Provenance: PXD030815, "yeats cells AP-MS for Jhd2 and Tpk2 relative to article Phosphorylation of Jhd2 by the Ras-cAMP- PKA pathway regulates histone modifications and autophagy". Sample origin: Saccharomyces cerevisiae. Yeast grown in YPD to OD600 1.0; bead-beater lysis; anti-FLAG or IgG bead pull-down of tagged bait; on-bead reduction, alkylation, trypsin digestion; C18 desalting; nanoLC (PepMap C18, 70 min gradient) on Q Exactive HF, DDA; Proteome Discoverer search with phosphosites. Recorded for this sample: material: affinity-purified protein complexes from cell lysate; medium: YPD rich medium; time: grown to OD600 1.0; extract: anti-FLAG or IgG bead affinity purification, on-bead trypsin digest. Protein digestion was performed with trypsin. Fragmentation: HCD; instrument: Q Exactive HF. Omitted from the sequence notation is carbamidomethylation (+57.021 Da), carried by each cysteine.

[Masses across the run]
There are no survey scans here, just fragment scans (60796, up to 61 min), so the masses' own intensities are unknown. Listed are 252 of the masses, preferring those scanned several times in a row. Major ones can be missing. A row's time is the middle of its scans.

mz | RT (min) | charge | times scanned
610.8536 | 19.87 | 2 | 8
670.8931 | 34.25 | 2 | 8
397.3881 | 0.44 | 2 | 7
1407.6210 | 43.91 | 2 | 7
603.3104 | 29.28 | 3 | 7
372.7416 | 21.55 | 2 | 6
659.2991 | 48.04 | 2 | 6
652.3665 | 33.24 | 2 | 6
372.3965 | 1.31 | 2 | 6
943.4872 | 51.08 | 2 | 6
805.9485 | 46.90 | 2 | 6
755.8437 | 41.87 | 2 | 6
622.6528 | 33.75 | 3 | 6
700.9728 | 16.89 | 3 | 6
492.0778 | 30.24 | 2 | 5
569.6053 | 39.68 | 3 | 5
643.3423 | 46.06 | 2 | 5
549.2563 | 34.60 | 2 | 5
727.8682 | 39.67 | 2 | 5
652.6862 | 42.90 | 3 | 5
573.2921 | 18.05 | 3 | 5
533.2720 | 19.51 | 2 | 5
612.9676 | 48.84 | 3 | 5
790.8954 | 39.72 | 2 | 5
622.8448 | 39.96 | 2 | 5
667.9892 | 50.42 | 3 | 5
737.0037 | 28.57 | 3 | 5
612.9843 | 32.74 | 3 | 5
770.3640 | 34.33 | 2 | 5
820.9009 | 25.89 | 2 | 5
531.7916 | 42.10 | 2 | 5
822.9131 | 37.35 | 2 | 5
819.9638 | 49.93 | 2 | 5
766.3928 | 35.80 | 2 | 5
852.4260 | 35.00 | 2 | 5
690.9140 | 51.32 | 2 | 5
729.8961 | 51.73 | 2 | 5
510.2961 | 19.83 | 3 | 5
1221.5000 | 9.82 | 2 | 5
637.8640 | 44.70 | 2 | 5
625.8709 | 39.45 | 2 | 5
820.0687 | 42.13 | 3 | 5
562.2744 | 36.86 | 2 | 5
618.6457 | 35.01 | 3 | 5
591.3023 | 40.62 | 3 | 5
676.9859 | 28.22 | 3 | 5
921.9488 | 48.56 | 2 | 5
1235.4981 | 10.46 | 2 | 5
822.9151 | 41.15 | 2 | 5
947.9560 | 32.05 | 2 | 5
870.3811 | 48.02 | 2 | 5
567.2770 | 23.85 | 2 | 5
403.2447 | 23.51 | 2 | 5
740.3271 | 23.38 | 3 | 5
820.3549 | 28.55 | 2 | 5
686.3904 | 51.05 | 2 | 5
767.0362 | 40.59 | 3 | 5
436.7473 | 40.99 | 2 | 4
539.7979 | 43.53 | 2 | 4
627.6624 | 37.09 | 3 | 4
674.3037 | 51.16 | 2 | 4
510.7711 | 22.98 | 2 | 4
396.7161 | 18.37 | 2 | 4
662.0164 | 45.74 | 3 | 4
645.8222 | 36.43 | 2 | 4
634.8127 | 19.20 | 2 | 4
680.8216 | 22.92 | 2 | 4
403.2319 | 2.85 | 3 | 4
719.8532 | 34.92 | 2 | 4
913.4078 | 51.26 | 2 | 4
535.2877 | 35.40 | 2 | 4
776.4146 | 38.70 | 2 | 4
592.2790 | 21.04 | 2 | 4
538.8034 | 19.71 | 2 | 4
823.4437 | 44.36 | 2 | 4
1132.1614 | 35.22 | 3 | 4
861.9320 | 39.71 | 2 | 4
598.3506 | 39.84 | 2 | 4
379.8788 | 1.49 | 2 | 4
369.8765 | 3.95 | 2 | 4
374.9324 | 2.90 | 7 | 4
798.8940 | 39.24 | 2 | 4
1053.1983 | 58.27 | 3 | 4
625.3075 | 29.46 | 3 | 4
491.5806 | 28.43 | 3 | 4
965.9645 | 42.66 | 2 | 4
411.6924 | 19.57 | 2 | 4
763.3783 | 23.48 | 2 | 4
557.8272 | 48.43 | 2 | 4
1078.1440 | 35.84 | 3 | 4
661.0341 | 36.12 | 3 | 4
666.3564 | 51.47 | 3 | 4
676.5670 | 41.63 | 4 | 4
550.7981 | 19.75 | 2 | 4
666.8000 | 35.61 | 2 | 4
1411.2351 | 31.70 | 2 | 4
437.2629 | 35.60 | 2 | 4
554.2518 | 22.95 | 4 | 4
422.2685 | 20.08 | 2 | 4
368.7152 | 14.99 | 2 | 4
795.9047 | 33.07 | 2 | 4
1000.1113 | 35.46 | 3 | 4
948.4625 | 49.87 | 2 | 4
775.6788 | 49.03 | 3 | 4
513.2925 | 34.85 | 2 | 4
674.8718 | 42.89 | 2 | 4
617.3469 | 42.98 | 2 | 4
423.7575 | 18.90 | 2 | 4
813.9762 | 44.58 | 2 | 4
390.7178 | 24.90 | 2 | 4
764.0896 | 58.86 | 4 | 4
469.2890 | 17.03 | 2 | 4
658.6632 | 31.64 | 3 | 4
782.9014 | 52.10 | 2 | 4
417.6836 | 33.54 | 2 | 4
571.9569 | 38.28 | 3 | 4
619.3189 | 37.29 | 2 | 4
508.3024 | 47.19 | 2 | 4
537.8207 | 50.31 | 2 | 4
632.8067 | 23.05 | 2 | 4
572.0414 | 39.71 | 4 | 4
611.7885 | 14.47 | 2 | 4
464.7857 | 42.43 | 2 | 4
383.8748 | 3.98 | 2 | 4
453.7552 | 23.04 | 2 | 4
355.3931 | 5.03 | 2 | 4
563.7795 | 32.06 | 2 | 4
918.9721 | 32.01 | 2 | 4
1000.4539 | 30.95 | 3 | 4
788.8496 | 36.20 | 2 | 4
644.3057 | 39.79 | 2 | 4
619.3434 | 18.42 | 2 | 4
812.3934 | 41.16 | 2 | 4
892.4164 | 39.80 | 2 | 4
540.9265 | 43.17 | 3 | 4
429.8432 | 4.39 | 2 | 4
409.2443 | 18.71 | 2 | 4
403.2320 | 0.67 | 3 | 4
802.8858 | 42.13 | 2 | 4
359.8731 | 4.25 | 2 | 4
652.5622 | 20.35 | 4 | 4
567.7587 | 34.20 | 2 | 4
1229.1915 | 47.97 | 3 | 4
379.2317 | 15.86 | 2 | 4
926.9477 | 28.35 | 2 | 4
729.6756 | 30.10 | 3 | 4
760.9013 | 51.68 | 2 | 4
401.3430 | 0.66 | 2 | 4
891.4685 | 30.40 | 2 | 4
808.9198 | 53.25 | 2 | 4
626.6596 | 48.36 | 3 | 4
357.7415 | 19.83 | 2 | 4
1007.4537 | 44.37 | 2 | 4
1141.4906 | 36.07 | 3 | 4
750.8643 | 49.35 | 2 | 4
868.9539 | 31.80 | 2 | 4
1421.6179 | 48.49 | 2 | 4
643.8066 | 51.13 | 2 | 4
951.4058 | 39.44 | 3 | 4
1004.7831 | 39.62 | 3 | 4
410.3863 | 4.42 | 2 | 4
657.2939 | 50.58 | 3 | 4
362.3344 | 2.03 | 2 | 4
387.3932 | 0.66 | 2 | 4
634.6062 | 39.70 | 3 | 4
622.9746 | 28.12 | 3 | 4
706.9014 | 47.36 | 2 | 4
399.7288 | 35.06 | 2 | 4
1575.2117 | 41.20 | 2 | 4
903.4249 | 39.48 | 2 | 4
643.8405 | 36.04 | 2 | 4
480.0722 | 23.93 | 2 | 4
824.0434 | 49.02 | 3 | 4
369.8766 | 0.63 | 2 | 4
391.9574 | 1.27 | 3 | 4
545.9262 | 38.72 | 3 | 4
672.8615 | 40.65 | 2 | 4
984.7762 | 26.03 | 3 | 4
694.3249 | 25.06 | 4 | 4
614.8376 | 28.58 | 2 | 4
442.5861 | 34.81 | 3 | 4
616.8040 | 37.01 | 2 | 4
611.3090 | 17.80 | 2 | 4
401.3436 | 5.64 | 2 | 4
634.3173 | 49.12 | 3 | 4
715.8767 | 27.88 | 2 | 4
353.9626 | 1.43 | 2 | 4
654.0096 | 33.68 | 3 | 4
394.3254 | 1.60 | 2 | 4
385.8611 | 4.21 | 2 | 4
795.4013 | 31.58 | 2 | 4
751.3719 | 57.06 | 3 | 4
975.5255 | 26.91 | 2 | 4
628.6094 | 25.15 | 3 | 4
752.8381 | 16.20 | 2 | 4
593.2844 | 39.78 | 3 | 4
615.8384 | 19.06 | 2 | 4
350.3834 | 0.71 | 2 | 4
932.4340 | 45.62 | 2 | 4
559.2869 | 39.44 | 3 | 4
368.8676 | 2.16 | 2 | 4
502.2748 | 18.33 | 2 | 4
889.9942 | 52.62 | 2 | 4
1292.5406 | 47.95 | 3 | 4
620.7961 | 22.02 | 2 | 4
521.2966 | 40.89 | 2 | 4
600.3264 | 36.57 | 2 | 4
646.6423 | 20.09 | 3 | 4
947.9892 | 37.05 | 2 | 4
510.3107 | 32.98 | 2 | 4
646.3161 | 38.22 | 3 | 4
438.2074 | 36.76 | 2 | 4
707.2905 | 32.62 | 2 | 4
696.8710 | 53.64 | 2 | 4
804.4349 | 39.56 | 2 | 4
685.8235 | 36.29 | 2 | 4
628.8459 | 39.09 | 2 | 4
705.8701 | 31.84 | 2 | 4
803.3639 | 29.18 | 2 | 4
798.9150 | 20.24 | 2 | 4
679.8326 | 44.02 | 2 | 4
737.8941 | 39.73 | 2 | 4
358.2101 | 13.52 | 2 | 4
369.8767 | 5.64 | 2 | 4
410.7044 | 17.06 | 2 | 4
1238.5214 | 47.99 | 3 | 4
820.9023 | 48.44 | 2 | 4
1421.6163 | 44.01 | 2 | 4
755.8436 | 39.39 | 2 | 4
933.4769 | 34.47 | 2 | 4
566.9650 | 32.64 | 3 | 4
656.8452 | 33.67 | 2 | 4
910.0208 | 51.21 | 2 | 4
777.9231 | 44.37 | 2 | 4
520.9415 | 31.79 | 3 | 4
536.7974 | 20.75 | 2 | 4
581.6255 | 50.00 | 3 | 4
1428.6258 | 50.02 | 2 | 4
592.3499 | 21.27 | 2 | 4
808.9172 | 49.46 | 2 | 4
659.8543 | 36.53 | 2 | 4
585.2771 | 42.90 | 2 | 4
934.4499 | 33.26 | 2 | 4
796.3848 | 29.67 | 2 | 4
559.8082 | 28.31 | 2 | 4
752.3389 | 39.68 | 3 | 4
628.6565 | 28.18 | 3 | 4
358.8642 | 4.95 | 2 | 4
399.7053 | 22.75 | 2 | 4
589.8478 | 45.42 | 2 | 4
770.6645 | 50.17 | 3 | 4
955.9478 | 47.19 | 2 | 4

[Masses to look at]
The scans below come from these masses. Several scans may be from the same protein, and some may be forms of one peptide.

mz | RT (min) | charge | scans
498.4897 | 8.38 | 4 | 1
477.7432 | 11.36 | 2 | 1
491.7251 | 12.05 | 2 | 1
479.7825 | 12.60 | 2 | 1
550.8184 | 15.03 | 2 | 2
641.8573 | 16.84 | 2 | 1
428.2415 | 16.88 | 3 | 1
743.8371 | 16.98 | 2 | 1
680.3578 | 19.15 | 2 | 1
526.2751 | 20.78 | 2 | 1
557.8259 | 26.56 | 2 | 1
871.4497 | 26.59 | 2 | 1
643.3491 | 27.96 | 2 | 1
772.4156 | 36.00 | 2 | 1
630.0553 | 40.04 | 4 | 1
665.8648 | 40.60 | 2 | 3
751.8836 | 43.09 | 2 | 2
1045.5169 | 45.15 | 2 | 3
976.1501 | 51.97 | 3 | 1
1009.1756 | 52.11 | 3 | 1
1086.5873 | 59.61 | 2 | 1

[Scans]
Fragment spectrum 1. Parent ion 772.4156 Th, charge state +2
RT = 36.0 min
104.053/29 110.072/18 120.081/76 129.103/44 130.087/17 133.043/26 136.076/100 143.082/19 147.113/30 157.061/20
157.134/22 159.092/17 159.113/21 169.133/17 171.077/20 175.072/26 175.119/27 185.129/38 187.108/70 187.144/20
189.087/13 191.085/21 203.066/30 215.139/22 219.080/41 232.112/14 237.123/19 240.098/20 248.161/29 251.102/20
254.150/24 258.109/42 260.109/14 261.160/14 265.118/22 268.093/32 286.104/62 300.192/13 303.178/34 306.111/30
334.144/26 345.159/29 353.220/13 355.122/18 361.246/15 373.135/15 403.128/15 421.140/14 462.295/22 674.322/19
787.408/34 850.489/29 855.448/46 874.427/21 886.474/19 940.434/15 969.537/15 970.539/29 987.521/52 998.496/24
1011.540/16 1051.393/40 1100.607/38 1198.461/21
Call: IACVLTVINEQQR (99%)
Fragment ions:
| m/z | ion |
|---|---|
| 175.119 | y1 |
| 303.178 | y2 |
| 674.322 | y5 |
| 787.408 | y6 |
| 886.474 | y7 |
| 987.521 | y8 |
| 1100.607 | y9 |
| 185.129 | b2 |
| 345.159 | b3 |
| 157.134 | a2 |
| 133.043 | immonium C(cam) |

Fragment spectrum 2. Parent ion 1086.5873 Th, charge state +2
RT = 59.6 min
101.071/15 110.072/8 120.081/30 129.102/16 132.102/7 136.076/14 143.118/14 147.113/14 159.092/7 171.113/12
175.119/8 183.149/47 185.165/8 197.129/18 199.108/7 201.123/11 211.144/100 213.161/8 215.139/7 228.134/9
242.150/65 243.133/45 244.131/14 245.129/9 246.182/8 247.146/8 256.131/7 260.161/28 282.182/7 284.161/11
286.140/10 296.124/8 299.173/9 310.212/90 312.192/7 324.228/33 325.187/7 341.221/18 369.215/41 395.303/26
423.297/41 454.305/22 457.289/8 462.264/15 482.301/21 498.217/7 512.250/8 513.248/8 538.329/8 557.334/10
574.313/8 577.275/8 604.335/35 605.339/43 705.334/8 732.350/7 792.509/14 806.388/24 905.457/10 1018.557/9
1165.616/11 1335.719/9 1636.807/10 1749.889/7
Call: IPLVIDADGLFLVTQDSEVK (90%)
Fragment ions:
| m/z | ion |
|---|---|
| 147.113 | y1 |
| 246.182 | y2 |
| 705.334 | y6 |
| 806.388 | y7 |
| 905.457 | y8 |
| 1165.616 | y10 |
| 1335.719 | y12 |
| 1636.807 | y15 |
| 1749.889 | y16 |
| 211.144 | b2 |
| 324.228 | b3 |
| 423.297 | b4 |
| 129.102 | y1-H2O |
| 183.149 | a2 |
| 395.303 | a4 |
| 286.140 | int(DGL) |
| 310.212 | int(PLV) |
| 101.071 | immonium Q |
| 120.081 | immonium F |

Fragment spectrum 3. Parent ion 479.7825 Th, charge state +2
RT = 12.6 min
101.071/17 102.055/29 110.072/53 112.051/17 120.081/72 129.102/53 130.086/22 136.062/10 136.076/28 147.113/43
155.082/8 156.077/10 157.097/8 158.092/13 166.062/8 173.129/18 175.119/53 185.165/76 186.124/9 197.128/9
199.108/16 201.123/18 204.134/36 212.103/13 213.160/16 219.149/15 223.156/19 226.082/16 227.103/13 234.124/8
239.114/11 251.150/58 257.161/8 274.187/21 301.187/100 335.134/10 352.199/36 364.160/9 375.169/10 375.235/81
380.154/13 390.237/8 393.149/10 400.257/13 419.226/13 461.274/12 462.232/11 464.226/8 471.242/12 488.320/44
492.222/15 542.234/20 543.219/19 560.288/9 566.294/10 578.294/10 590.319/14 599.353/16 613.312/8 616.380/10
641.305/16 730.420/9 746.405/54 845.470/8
Call: LVGVEAGSVK (99%)
Fragment ions:
| m/z | ion |
|---|---|
| 147.113 | y1 |
| 390.237 | y4 |
| 461.274 | y5 |
| 590.319 | y6 |
| 746.405 | y8 |
| 845.470 | y9 |
| 213.160 | b2 |
| 129.102 | y1-H2O |
| 130.086 | y1-NH3 |
| 185.165 | a2 |
| 102.055 | immonium E |

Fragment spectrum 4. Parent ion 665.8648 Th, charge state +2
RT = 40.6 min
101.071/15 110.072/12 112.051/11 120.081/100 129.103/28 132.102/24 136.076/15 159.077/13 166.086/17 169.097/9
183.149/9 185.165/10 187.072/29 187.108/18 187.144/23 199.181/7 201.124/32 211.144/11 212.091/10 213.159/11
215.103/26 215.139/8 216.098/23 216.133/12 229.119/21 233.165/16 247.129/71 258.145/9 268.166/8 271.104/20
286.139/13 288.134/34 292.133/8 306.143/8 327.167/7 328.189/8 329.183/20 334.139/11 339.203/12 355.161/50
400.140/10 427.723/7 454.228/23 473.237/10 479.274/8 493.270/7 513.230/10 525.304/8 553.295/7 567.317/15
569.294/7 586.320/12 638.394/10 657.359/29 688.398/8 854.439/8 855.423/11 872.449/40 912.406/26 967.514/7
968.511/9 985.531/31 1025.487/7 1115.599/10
Call: SKEQLASQLVDL (99%)
Fragment ions:
| m/z | ion |
|---|---|
| 132.102 | y1 |
| 247.129 | y2 |
| 1115.599 | y10 |
| 216.133 | b2 |
| 473.237 | b4 |
| 586.320 | b5 |
| 657.359 | b6 |
| 329.183 | b6^2 |
| 872.449 | b8 |
| 985.531 | b9 |
| 493.270 | b9^2 |
| 229.119 | y2-H2O |
| 328.189 | y3-H2O |
| 327.167 | b3-H2O |
| 569.294 | b5-NH3 |
| 854.439 | b8-H2O |
| 855.423 | b8-NH3 |
| 427.723 | b8-H2O^2 |
| 967.514 | b9-H2O |
| 968.511 | b9-NH3 |
| 101.071 | immonium Q |

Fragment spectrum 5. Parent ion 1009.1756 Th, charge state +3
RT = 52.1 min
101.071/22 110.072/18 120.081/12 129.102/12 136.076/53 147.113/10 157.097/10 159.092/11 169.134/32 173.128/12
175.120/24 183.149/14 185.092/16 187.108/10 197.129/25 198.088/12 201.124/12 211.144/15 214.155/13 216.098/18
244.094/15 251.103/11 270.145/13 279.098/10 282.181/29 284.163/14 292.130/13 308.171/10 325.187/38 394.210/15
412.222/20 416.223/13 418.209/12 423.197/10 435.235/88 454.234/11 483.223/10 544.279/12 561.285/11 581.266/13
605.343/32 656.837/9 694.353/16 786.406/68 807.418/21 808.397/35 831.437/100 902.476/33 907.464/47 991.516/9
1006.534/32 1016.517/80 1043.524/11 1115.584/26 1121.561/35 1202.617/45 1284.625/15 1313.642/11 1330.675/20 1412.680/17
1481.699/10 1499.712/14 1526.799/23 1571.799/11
Call: VAHDGTLNVVDYQSPVQSVNAPEGLPYR (99%)
Fragment ions:
| m/z | ion |
|---|---|
| 175.120 | y1 |
| 435.235 | y3 |
| 605.343 | y5 |
| 831.437 | y7 |
| 416.223 | y7^2 |
| 902.476 | y8 |
| 1016.517 | y9 |
| 1115.584 | y10 |
| 1202.617 | y11 |
| 1330.675 | y12 |
| 1526.799 | y14 |
| 807.418 | y15^2 |
| 308.171 | b3 |
| 423.197 | b4 |
| 581.266 | b6 |
| 694.353 | b7 |
| 808.397 | b8 |
| 907.464 | b9 |
| 454.234 | b9^2 |
| 1006.534 | b10 |
| 1121.561 | b11 |
| 561.285 | b11^2 |
| 1284.625 | b12 |
| 1412.680 | b13 |
| 1499.712 | b14 |
| 418.209 | y3-NH3 |
| 1313.642 | y12-NH3 |
| 656.837 | y12-H2O^2 |
| 1481.699 | b14-H2O |
| 157.097 | int(SP-CO) |
| 169.134 | int(PV-CO) |
| 183.149 | int(LP-CO) |
| 185.092 | int(SP) |
| 187.108 | int(SV) |
| 197.129 | int(PV) |
| 198.088 | int(QS-H2O) |
| 211.144 | int(LP) |
| 216.098 | int(QS) |
| 251.103 | int(DY-CO) |
| 279.098 | int(DY) |
| 284.163 | int(SPV) |
| 292.130 | int(YQ) |
| 325.187 | int(PVQ) |
| 412.222 | int(QSPV) |
| 101.071 | immonium Q |
| 110.072 | immonium H |
| 136.076 | immonium Y |

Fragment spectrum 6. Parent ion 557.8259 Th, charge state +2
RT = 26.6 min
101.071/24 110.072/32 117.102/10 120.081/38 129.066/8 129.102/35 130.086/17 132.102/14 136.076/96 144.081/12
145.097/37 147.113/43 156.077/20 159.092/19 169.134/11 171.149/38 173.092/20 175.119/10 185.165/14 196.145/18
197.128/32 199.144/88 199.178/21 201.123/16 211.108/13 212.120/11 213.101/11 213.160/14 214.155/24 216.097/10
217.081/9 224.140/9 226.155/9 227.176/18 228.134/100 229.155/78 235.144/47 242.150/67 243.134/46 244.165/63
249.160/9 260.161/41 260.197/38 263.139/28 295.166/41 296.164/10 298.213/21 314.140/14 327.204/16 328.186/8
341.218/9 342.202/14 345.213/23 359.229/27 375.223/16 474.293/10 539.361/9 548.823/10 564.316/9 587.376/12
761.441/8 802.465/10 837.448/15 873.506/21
Call: QLASQLVDLK (99%)
Fragment ions:
| m/z | ion |
|---|---|
| 147.113 | y1 |
| 260.197 | y2 |
| 375.223 | y3 |
| 474.293 | y4 |
| 587.376 | y5 |
| 802.465 | y7 |
| 873.506 | y8 |
| 242.150 | b2 |
| 129.102 | y1-H2O |
| 130.086 | y1-NH3 |
| 224.140 | b2-H2O |
| 296.164 | b3-NH3 |
| 837.448 | b8-H2O |
| 101.071 | a1 |
| 214.155 | a2 |
| 548.823 | precursor-H2O^2 |
| 328.186 | int(LVD) |
| 341.218 | int(QLV) |

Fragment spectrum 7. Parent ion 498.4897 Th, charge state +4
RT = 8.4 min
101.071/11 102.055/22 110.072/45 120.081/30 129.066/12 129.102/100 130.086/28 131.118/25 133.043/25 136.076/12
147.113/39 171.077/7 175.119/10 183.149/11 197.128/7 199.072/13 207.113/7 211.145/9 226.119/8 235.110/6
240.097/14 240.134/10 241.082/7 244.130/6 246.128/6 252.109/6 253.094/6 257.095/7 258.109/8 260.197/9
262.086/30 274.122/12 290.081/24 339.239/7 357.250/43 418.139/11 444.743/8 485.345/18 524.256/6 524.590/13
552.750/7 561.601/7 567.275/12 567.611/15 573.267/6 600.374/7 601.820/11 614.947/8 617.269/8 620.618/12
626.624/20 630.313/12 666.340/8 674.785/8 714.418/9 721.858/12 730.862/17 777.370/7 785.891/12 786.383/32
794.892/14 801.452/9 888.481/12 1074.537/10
Call: ICEQEEKGESSNDKPLK (99%)
Fragment ions:
| m/z | ion |
|---|---|
| 147.113 | y1 |
| 260.197 | y2 |
| 357.250 | y3 |
| 485.345 | y4 |
| 600.374 | y5 |
| 714.418 | y6 |
| 801.452 | y7 |
| 888.481 | y8 |
| 444.743 | y8^2 |
| 1074.537 | y10 |
| 601.820 | y11^2 |
| 666.340 | y12^2 |
| 730.862 | y13^2 |
| 794.892 | y14^2 |
| 626.624 | y16^3 |
| 274.122 | b2 |
| 129.102 | y1-H2O |
| 130.086 | y1-NH3 |
| 339.239 | y3-H2O |
| 721.858 | y13-H2O^2 |
| 785.891 | y14-H2O^2 |
| 786.383 | y14-NH3^2 |
| 246.128 | a2 |
| 418.139 | int(CEQ) |
| 101.071 | immonium Q |
| 102.055 | immonium E |
| 133.043 | immonium C(cam) |

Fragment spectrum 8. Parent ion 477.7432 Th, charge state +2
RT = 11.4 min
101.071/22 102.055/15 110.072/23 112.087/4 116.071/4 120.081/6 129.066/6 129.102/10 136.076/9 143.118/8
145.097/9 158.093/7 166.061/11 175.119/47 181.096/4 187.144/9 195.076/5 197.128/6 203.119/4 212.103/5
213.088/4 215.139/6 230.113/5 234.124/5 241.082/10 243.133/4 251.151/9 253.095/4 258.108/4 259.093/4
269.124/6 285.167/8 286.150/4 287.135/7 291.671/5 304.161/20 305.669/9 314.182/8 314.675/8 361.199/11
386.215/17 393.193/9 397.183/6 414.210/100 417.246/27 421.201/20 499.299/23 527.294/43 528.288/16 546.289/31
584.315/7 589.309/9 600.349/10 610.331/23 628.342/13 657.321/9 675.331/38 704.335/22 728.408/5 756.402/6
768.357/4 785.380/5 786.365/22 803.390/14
Call: IHDVEWR (98%)
Fragment ions:
| m/z | ion |
|---|---|
| 175.119 | y1 |
| 361.199 | y2 |
| 589.309 | y4 |
| 704.335 | y5 |
| 421.201 | y6^2 |
| 251.151 | b2 |
| 158.093 | y1-NH3 |
| 286.150 | y4-H2O^2 |
| 102.055 | immonium E |
| 110.072 | immonium H |
| 112.087 | immonium R-NH3 |

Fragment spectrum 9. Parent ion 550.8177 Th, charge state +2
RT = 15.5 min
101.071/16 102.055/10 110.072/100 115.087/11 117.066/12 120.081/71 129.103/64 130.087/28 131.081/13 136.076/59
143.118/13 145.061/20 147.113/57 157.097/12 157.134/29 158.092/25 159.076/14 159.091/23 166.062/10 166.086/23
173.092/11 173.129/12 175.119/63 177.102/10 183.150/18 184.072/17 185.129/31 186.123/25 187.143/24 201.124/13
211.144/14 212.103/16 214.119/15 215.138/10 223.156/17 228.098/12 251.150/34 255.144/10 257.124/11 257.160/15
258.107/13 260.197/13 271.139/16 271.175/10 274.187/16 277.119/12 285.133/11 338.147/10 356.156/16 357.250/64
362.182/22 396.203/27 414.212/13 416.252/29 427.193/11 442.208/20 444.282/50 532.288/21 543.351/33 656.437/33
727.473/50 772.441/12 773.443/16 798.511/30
Call: GSGTAAIVSPIK (99%)
Fragment ions:
| m/z | ion |
|---|---|
| 147.113 | y1 |
| 260.197 | y2 |
| 357.250 | y3 |
| 444.282 | y4 |
| 543.351 | y5 |
| 656.437 | y6 |
| 727.473 | y7 |
| 798.511 | y8 |
| 145.061 | b2 |
| 129.103 | y1-H2O |
| 130.087 | y1-NH3 |
| 184.072 | b3-H2O |
| 356.156 | b5-H2O |
| 427.193 | b6-H2O |
| 117.066 | a2 |

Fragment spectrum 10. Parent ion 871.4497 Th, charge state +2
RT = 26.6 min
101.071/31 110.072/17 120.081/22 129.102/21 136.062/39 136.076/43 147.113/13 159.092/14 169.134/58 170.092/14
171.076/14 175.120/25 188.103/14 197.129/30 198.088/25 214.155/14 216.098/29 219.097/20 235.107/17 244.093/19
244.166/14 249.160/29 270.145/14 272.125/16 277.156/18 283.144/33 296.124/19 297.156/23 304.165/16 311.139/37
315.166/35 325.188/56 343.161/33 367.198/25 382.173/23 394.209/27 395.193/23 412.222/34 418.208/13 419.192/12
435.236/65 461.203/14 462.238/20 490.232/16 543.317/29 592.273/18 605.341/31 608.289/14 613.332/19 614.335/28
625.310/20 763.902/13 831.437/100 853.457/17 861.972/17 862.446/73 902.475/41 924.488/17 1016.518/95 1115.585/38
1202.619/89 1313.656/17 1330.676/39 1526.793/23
Compared with scan 5, this peptide measures about 1283.62 Da lighter. Shared peaks include that scan's y5, y7, y8, y9, y10, y11, y12 and y14. Shifted by that mass: scan 5's b14 to 216.098 (b2 here).
Call: QSPVQSVNAPEGLPYR (99%)
Fragment ions:
| m/z | ion |
|---|---|
| 175.120 | y1 |
| 435.236 | y3 |
| 605.341 | y5 |
| 831.437 | y7 |
| 902.475 | y8 |
| 1016.518 | y9 |
| 1115.585 | y10 |
| 1202.619 | y11 |
| 1330.676 | y12 |
| 1526.793 | y14 |
| 763.902 | y14^2 |
| 216.098 | b2 |
| 412.222 | b4 |
| 418.208 | y3-NH3 |
| 1313.656 | y12-NH3 |
| 198.088 | b2-H2O |
| 296.124 | b3-NH3 |
| 394.209 | b4-H2O |
| 395.193 | b4-NH3 |
| 101.071 | a1 |
| 188.103 | a2 |
| 862.446 | precursor-H2O^2 |
| 169.134 | int(PV-CO) |
| 197.129 | int(PV) |
| 297.156 | int(VQS-H2O) |
| 315.166 | int(VQS) |
| 325.188 | int(PVQ) |
| 136.076 | immonium Y |

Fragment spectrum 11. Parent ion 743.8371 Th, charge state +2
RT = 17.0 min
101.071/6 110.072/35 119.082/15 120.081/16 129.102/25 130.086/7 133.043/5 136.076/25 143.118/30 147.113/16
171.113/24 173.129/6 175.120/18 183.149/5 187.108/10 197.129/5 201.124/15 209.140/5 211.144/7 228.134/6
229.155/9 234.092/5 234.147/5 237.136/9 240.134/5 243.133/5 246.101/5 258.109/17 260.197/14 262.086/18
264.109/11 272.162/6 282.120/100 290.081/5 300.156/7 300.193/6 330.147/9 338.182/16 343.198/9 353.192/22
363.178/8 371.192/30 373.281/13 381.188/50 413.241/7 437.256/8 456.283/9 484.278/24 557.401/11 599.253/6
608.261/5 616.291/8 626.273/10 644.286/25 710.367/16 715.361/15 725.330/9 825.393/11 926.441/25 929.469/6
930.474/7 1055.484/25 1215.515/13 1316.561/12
Call: AVTCETDCLVYR (99%)
Fragment ions:
| m/z | ion |
|---|---|
| 175.120 | y1 |
| 338.182 | y2 |
| 437.256 | y3 |
| 710.367 | y5 |
| 825.393 | y6 |
| 926.441 | y7 |
| 1055.484 | y8 |
| 1215.515 | y9 |
| 608.261 | y9^2 |
| 1316.561 | y10 |
| 171.113 | b2 |
| 272.162 | b3 |
| 599.253 | y9-H2O^2 |
| 143.118 | a2 |
| 133.043 | immonium C(cam) |
| 136.076 | immonium Y |

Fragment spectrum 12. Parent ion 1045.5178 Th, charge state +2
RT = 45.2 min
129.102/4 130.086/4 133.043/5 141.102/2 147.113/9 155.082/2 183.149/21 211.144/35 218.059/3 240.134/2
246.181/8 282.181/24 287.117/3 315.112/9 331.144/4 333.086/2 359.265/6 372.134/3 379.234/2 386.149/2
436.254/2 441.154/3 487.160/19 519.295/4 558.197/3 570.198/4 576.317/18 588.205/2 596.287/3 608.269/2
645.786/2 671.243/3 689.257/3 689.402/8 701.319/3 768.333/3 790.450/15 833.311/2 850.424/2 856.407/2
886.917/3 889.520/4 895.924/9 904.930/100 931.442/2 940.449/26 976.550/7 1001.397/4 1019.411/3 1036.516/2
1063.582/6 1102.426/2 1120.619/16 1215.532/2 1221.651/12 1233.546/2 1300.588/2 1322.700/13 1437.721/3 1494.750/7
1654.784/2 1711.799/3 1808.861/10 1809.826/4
Call: PLAPGCGDTTGSSVTLGCLVK (99%)
Fragment ions:
| m/z | ion |
|---|---|
| 147.113 | y1 |
| 246.181 | y2 |
| 359.265 | y3 |
| 519.295 | y4 |
| 576.317 | y5 |
| 689.402 | y6 |
| 790.450 | y7 |
| 889.520 | y8 |
| 976.550 | y9 |
| 1063.582 | y10 |
| 1221.651 | y12 |
| 1322.700 | y13 |
| 1437.721 | y14 |
| 1494.750 | y15 |
| 1654.784 | y16 |
| 1711.799 | y17 |
| 856.407 | y17^2 |
| 1808.861 | y18 |
| 904.930 | y18^2 |
| 940.449 | y19^2 |
| 211.144 | b2 |
| 282.181 | b3 |
| 379.234 | b4 |
| 436.254 | b5 |
| 596.287 | b6 |
| 768.333 | b8 |
| 1300.588 | b14 |
| 129.102 | y1-H2O |
| 130.086 | y1-NH3 |
| 895.924 | y18-H2O^2 |
| 931.442 | y19-H2O^2 |
| 183.149 | a2 |
| 1036.516 | precursor-H2O^2 |
| 155.082 | int(PG) |
| 218.059 | int(GC) |
| 315.112 | int(PGC) |
| 331.144 | int(LGC) |
| 333.086 | int(CGD) |
| 372.134 | int(PGCG) |
| 386.149 | int(APGC) |
| 487.160 | int(PGCGD) |
| 588.205 | int(PGCGDT) |
| 133.043 | immonium C(cam) |

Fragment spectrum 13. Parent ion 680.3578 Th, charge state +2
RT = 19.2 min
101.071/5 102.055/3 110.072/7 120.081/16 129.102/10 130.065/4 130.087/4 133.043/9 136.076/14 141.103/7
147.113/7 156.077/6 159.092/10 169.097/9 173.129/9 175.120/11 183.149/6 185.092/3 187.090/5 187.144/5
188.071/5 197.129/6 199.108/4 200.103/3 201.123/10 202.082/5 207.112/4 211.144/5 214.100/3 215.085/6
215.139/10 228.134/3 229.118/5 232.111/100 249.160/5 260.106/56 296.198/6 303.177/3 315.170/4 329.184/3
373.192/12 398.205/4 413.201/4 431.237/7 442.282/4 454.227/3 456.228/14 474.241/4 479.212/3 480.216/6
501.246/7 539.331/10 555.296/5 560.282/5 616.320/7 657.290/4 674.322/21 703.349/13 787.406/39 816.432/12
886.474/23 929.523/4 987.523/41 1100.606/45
Relative to scan 1, the neutral mass is about 184.12 Da lighter. The peaks in common include that scan's y1, y2, y5, y6, y7, y8 and y9.
Call: CVLTVINEQQR (99%)
Fragment ions:
| m/z | ion |
|---|---|
| 175.120 | y1 |
| 303.177 | y2 |
| 431.237 | y3 |
| 560.282 | y4 |
| 674.322 | y5 |
| 787.406 | y6 |
| 886.474 | y7 |
| 987.523 | y8 |
| 1100.606 | y9 |
| 260.106 | b2 |
| 373.192 | b3 |
| 474.241 | b4 |
| 657.290 | y5-NH3 |
| 456.228 | b4-H2O |
| 555.296 | b5-H2O |
| 133.043 | a1 |
| 232.111 | a2 |
| 173.129 | int(TV-CO) |
| 187.144 | int(LT-CO) |
| 197.129 | int(LT-H2O) |
| 201.123 | int(TV) |
| 215.139 | int(LT) |
| 228.134 | int(IN) |
| 101.071 | immonium Q |
| 102.055 | immonium E |

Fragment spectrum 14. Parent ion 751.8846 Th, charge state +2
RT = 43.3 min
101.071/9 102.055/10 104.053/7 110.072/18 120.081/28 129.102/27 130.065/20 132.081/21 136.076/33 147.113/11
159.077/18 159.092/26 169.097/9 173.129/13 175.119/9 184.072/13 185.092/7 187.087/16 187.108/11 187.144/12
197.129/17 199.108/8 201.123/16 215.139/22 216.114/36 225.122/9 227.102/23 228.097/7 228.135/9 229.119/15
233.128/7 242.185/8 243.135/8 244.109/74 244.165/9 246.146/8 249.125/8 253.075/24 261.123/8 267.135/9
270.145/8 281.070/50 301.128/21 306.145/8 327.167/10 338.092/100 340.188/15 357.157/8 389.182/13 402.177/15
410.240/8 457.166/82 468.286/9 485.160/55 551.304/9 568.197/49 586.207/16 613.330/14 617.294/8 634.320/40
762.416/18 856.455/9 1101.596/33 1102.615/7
Call: GWGTPEIKPYQNL (99%)
Fragment ions:
| m/z | ion |
|---|---|
| 246.146 | y2 |
| 634.320 | y5 |
| 762.416 | y6 |
| 1101.596 | y9 |
| 551.304 | y9^2 |
| 244.109 | b2 |
| 301.128 | b3 |
| 402.177 | b4 |
| 228.135 | y2-H2O |
| 229.119 | y2-NH3 |
| 617.294 | y5-NH3 |
| 216.114 | a2 |
| 340.188 | int(PEI) |
| 389.182 | int(PYQ) |
| 468.286 | int(PEIK) |
| 101.071 | immonium Q |
| 102.055 | immonium E |
| 136.076 | immonium Y |
| 159.092 | immonium W |

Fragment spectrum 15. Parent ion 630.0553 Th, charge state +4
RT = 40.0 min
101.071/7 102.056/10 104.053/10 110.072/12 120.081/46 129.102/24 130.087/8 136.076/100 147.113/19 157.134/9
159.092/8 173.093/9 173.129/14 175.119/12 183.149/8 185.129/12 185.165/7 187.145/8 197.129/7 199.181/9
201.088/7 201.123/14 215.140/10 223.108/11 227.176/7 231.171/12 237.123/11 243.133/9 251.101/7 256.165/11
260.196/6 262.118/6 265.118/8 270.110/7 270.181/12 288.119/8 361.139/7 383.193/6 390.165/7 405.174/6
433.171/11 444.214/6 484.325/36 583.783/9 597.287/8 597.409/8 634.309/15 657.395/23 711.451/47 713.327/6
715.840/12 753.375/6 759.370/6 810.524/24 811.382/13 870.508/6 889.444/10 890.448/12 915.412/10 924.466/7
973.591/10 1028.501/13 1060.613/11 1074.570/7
Call: (-17.03)-QLKEDVDLYYTGEMSHHEVLK (90%)
Fragment ions:
| m/z | ion |
|---|---|
| 147.113 | y1 |
| 260.196 | y2 |
| 583.783 | y10^2 |
| 634.309 | y11^2 |
| 715.840 | y12^2 |
| 597.287 | b5 |
| 811.382 | b7 |
| 924.466 | b8 |
| 129.102 | y1-H2O |
| 130.087 | y1-NH3 |
| 197.129 | a2 |
| 270.110 | int(TGE-H2O) |
| 288.119 | int(TGE) |
| 101.071 | immonium Q |
| 102.056 | immonium E |
| 104.053 | immonium M |
| 110.072 | immonium H |
| 136.076 | immonium Y |

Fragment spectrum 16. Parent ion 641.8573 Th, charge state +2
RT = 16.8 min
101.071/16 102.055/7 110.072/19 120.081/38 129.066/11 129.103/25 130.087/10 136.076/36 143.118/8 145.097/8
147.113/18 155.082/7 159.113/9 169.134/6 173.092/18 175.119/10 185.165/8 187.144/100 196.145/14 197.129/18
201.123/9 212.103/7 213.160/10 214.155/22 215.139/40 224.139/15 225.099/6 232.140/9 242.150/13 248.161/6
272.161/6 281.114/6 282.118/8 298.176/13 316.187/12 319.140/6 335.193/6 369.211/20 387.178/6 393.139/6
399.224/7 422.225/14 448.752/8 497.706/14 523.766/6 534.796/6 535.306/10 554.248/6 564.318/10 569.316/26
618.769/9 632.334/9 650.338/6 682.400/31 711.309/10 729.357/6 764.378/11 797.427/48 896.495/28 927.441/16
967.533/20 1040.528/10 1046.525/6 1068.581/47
Call: TITAVDISIHGR (99%)
Fragment ions:
| m/z | ion |
|---|---|
| 175.119 | y1 |
| 232.140 | y2 |
| 569.316 | y5 |
| 682.400 | y6 |
| 797.427 | y7 |
| 896.495 | y8 |
| 448.752 | y8^2 |
| 967.533 | y9 |
| 1068.581 | y10 |
| 534.796 | y10^2 |
| 215.139 | b2 |
| 316.187 | b3 |
| 197.129 | b2-H2O |
| 298.176 | b3-H2O |
| 369.211 | b4-H2O |
| 187.144 | a2 |
| 145.097 | int(TA-CO) |
| 155.082 | int(TA-H2O) |
| 173.092 | int(TA) |
| 201.123 | int(IS) |
| 272.161 | int(TAV) |
| 399.224 | int(AVDI) |
| 110.072 | immonium H |

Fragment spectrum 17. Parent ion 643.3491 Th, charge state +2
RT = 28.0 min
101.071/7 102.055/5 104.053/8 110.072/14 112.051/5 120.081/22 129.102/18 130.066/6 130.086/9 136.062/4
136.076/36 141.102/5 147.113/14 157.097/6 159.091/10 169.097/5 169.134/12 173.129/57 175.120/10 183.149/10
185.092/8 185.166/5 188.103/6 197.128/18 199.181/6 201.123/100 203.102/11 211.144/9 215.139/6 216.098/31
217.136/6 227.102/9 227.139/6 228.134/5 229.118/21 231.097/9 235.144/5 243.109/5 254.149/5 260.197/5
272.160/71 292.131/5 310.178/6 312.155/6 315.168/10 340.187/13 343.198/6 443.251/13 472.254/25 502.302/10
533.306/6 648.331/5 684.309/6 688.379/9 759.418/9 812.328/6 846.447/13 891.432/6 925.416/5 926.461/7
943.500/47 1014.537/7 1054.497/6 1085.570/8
Call: SLAAPSAWNQLK (99%)
Fragment ions:
| m/z | ion |
|---|---|
| 147.113 | y1 |
| 260.197 | y2 |
| 502.302 | y4 |
| 688.379 | y5 |
| 759.418 | y6 |
| 846.447 | y7 |
| 943.500 | y8 |
| 472.254 | y8^2 |
| 1014.537 | y9 |
| 1085.570 | y10 |
| 201.123 | b2 |
| 272.160 | b3 |
| 343.198 | b4 |
| 129.102 | y1-H2O |
| 130.086 | y1-NH3 |
| 254.149 | b3-H2O |
| 173.129 | a2 |
| 141.102 | int(AP-CO) |
| 157.097 | int(PS-CO) |
| 169.097 | int(AP) |
| 185.092 | int(PS) |
| 243.109 | int(NQ) |
| 684.309 | int(PSAWNQ) |
| 101.071 | immonium Q |
| 159.091 | immonium W |

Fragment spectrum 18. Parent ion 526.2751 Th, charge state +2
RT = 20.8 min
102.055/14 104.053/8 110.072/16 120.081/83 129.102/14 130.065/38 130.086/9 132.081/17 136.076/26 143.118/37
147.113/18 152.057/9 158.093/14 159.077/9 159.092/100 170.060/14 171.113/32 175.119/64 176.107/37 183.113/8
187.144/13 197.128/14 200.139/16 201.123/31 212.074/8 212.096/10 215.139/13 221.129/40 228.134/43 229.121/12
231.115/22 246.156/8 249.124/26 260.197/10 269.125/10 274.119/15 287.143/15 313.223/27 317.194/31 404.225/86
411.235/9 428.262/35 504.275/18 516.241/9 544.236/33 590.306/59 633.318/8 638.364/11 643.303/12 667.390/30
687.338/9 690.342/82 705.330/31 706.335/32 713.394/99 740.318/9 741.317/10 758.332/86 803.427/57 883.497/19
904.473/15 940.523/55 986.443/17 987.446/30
Call: FTIGEVTER (99%)
Fragment ions:
| m/z | ion |
|---|---|
| 175.119 | y1 |
| 504.275 | y4 |
| 633.318 | y5 |
| 690.342 | y6 |
| 803.427 | y7 |
| 904.473 | y8 |
| 249.124 | b2 |
| 158.093 | y1-NH3 |
| 231.115 | b2-H2O |
| 221.129 | a2 |
| 102.055 | immonium E |
| 120.081 | immonium F |

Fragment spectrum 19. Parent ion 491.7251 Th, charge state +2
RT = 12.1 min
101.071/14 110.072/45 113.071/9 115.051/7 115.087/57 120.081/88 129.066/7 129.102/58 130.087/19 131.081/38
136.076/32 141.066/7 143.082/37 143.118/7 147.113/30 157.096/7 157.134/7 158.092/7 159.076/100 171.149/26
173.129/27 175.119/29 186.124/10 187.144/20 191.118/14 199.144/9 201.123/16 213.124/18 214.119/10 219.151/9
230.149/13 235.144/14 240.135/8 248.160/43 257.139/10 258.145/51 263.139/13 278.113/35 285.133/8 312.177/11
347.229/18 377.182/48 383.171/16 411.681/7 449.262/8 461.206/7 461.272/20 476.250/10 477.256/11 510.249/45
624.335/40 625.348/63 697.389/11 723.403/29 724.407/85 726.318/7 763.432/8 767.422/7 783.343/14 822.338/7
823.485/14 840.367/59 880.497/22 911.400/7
Call: AAGGTDGFMR (99%)
Fragment ions:
| m/z | ion |
|---|---|
| 175.119 | y1 |
| 510.249 | y4 |
| 726.318 | y6 |
| 783.343 | y7 |
| 840.367 | y8 |
| 911.400 | y9 |
| 143.082 | b2 |
| 158.092 | y1-NH3 |
| 383.171 | y7-H2O^2 |
| 411.681 | y8-H2O^2 |
| 115.087 | a2 |
| 120.081 | immonium F |

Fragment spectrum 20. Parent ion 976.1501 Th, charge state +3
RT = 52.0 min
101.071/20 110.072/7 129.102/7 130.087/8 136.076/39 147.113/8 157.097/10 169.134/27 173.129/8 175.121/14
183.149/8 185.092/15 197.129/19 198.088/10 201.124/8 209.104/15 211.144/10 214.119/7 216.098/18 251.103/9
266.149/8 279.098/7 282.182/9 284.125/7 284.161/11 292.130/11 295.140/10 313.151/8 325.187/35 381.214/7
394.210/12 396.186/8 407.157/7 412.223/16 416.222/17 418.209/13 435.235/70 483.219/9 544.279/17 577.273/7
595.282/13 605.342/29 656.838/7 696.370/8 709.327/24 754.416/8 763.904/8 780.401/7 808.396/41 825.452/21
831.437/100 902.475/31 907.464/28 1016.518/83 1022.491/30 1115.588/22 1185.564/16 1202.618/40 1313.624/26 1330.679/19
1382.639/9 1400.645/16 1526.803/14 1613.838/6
Against scan 5, this peptide measures about 99.08 Da lighter. Recurring here: that scan's y7, y7^2, y8, y9, y10, y11, y12 and y14. Shifted by that mass: scan 5's b7 to 595.282 (b6 here), b8 to 709.327 (b7 here), b9 to 808.396 (b8 here), b10 to 907.464 (b9 here), b11 to 1022.491 (b10 here).
Call: AHDGTLNVVDYQSPVQSVNAPEGLPYR (99%)
Fragment ions:
| m/z | ion |
|---|---|
| 175.121 | y1 |
| 435.235 | y3 |
| 605.342 | y5 |
| 831.437 | y7 |
| 416.222 | y7^2 |
| 902.475 | y8 |
| 1016.518 | y9 |
| 1115.588 | y10 |
| 1202.618 | y11 |
| 1330.679 | y12 |
| 1526.803 | y14 |
| 763.904 | y14^2 |
| 1613.838 | y15 |
| 209.104 | b2 |
| 595.282 | b6 |
| 709.327 | b7 |
| 808.396 | b8 |
| 907.464 | b9 |
| 1022.491 | b10 |
| 1185.564 | b11 |
| 1313.624 | b12 |
| 1400.645 | b13 |
| 418.209 | y3-NH3 |
| 266.149 | y4-NH3^2 |
| 656.838 | y12-H2O^2 |
| 577.273 | b6-H2O |
| 396.186 | b8-NH3^2 |
| 1382.639 | b13-H2O |
| 780.401 | a8 |
| 157.097 | int(SP-CO) |
| 169.134 | int(PV-CO) |
| 183.149 | int(LP-CO) |
| 185.092 | int(SP) |
| 197.129 | int(PV) |
| 198.088 | int(QS-H2O) |
| 211.144 | int(LP) |
| 214.119 | int(NV) |
| 216.098 | int(QS) |
| 251.103 | int(DY-CO) |
| 279.098 | int(DY) |
| 284.125 | int(PEG) |
| 284.161 | int(SPV) |
| 292.130 | int(YQ) |
| 295.140 | int(QSP-H2O) |
| 313.151 | int(QSP) |
| 325.187 | int(PVQ) |
| 407.157 | int(DYQ) |
| 412.223 | int(QSPV) |
| 101.071 | immonium Q |
| 110.072 | immonium H |
| 136.076 | immonium Y |

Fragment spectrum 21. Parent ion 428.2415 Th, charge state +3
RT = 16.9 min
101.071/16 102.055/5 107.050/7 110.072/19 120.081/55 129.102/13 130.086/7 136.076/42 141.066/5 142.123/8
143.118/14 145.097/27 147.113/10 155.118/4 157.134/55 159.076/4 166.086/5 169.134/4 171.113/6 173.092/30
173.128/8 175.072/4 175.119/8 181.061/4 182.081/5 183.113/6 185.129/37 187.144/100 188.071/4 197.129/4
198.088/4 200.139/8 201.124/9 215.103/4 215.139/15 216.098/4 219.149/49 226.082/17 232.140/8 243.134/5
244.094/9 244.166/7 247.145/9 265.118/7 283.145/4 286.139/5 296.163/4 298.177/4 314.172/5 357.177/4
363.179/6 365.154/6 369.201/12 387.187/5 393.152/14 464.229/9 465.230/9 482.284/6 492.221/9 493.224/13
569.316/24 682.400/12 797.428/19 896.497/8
Same neutral mass as scan 16, in a different charge state and at about the same time. Recurring here: that scan's b2, y1, y2, y5, y6, y7 and y8.
Call: TITAVDISIHGR (99%)
Fragment ions:
| m/z | ion |
|---|---|
| 175.119 | y1 |
| 232.140 | y2 |
| 369.201 | y3 |
| 482.284 | y4 |
| 569.316 | y5 |
| 682.400 | y6 |
| 797.428 | y7 |
| 896.497 | y8 |
| 215.139 | b2 |
| 197.129 | b2-H2O |
| 298.177 | b3-H2O |
| 187.144 | a2 |
| 286.139 | int(AVD) |
| 387.187 | int(TAVD) |
| 110.072 | immonium H |

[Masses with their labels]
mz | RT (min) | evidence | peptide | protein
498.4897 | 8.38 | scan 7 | ICEQEEKGESSNDKPLK | NNR2
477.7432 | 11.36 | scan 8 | IHDVEWR | ARC40
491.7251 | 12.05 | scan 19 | AAGGTDGFMR | ARC40
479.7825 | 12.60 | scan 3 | LVGVEAGSVK | AHA1
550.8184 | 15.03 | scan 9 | GSGTAAIVSPIK | BAT2
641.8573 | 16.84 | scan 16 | TITAVDISIHGR | ARC40
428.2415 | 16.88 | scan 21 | TITAVDISIHGR | ARC40
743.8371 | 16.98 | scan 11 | AVTCETDCLVYR | ARC40
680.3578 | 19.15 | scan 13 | CVLTVINEQQR | RPL35A
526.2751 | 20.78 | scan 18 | FTIGEVTER | BAT2
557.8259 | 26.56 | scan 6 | QLASQLVDLK | RPL35A
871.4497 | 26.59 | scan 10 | QSPVQSVNAPEGLPYR | ARC40
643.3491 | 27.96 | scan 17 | SLAAPSAWNQLK | NIF3
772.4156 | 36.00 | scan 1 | IACVLTVINEQQR | RPL35A
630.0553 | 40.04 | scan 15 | (-17.03)-QLKEDVDLYYTGEMSHHEVLK | NIF3
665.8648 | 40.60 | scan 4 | SKEQLASQLVDL | RPL35A
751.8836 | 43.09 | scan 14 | GWGTPEIKPYQNL | BAT2
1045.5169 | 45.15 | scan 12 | PLAPGCGDTTGSSVTLGCLVK | -
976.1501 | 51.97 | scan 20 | AHDGTLNVVDYQSPVQSVNAPEGLPYR | ARC40
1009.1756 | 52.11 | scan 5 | VAHDGTLNVVDYQSPVQSVNAPEGLPYR | ARC40
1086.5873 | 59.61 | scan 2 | IPLVIDADGLFLVTQDSEVK | NNR2

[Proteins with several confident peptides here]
- Scans 1, 4, 6 and 13: 4 peptides of Large ribosomal subunit protein uL29A (RPL35A, P0CX84). These scans cover residues 13-25 and 51-63 of its 120 residues.
- Scans 2 and 7: 2 peptides of ATP-dependent (S)-NAD(P)H-hydrate dehydratase (NNR2, P36059). These scans cover residues 147-166 and 271-287 of its 337 residues.
- Scans 5, 8, 10, 11, 16, 19, 20 and 21: 7 peptides of Actin-related protein 2/3 complex subunit 1 (ARC40, P38328). These scans cover residues 35-46, 65-76, 169-178, 217-223 and 232-259 of its 384 residues.
- Scans 9, 14 and 18: 3 peptides of Branched-chain-amino-acid aminotransferase, cytosolic (BAT2, P47176). These scans cover residues 48-60, 295-303 and 314-325 of its 376 residues.
- Scans 15 and 17: 2 peptides of NGG1-interacting factor 3 (NIF3, P53081). These scans cover residues 191-202 and 219-239 of its 288 residues.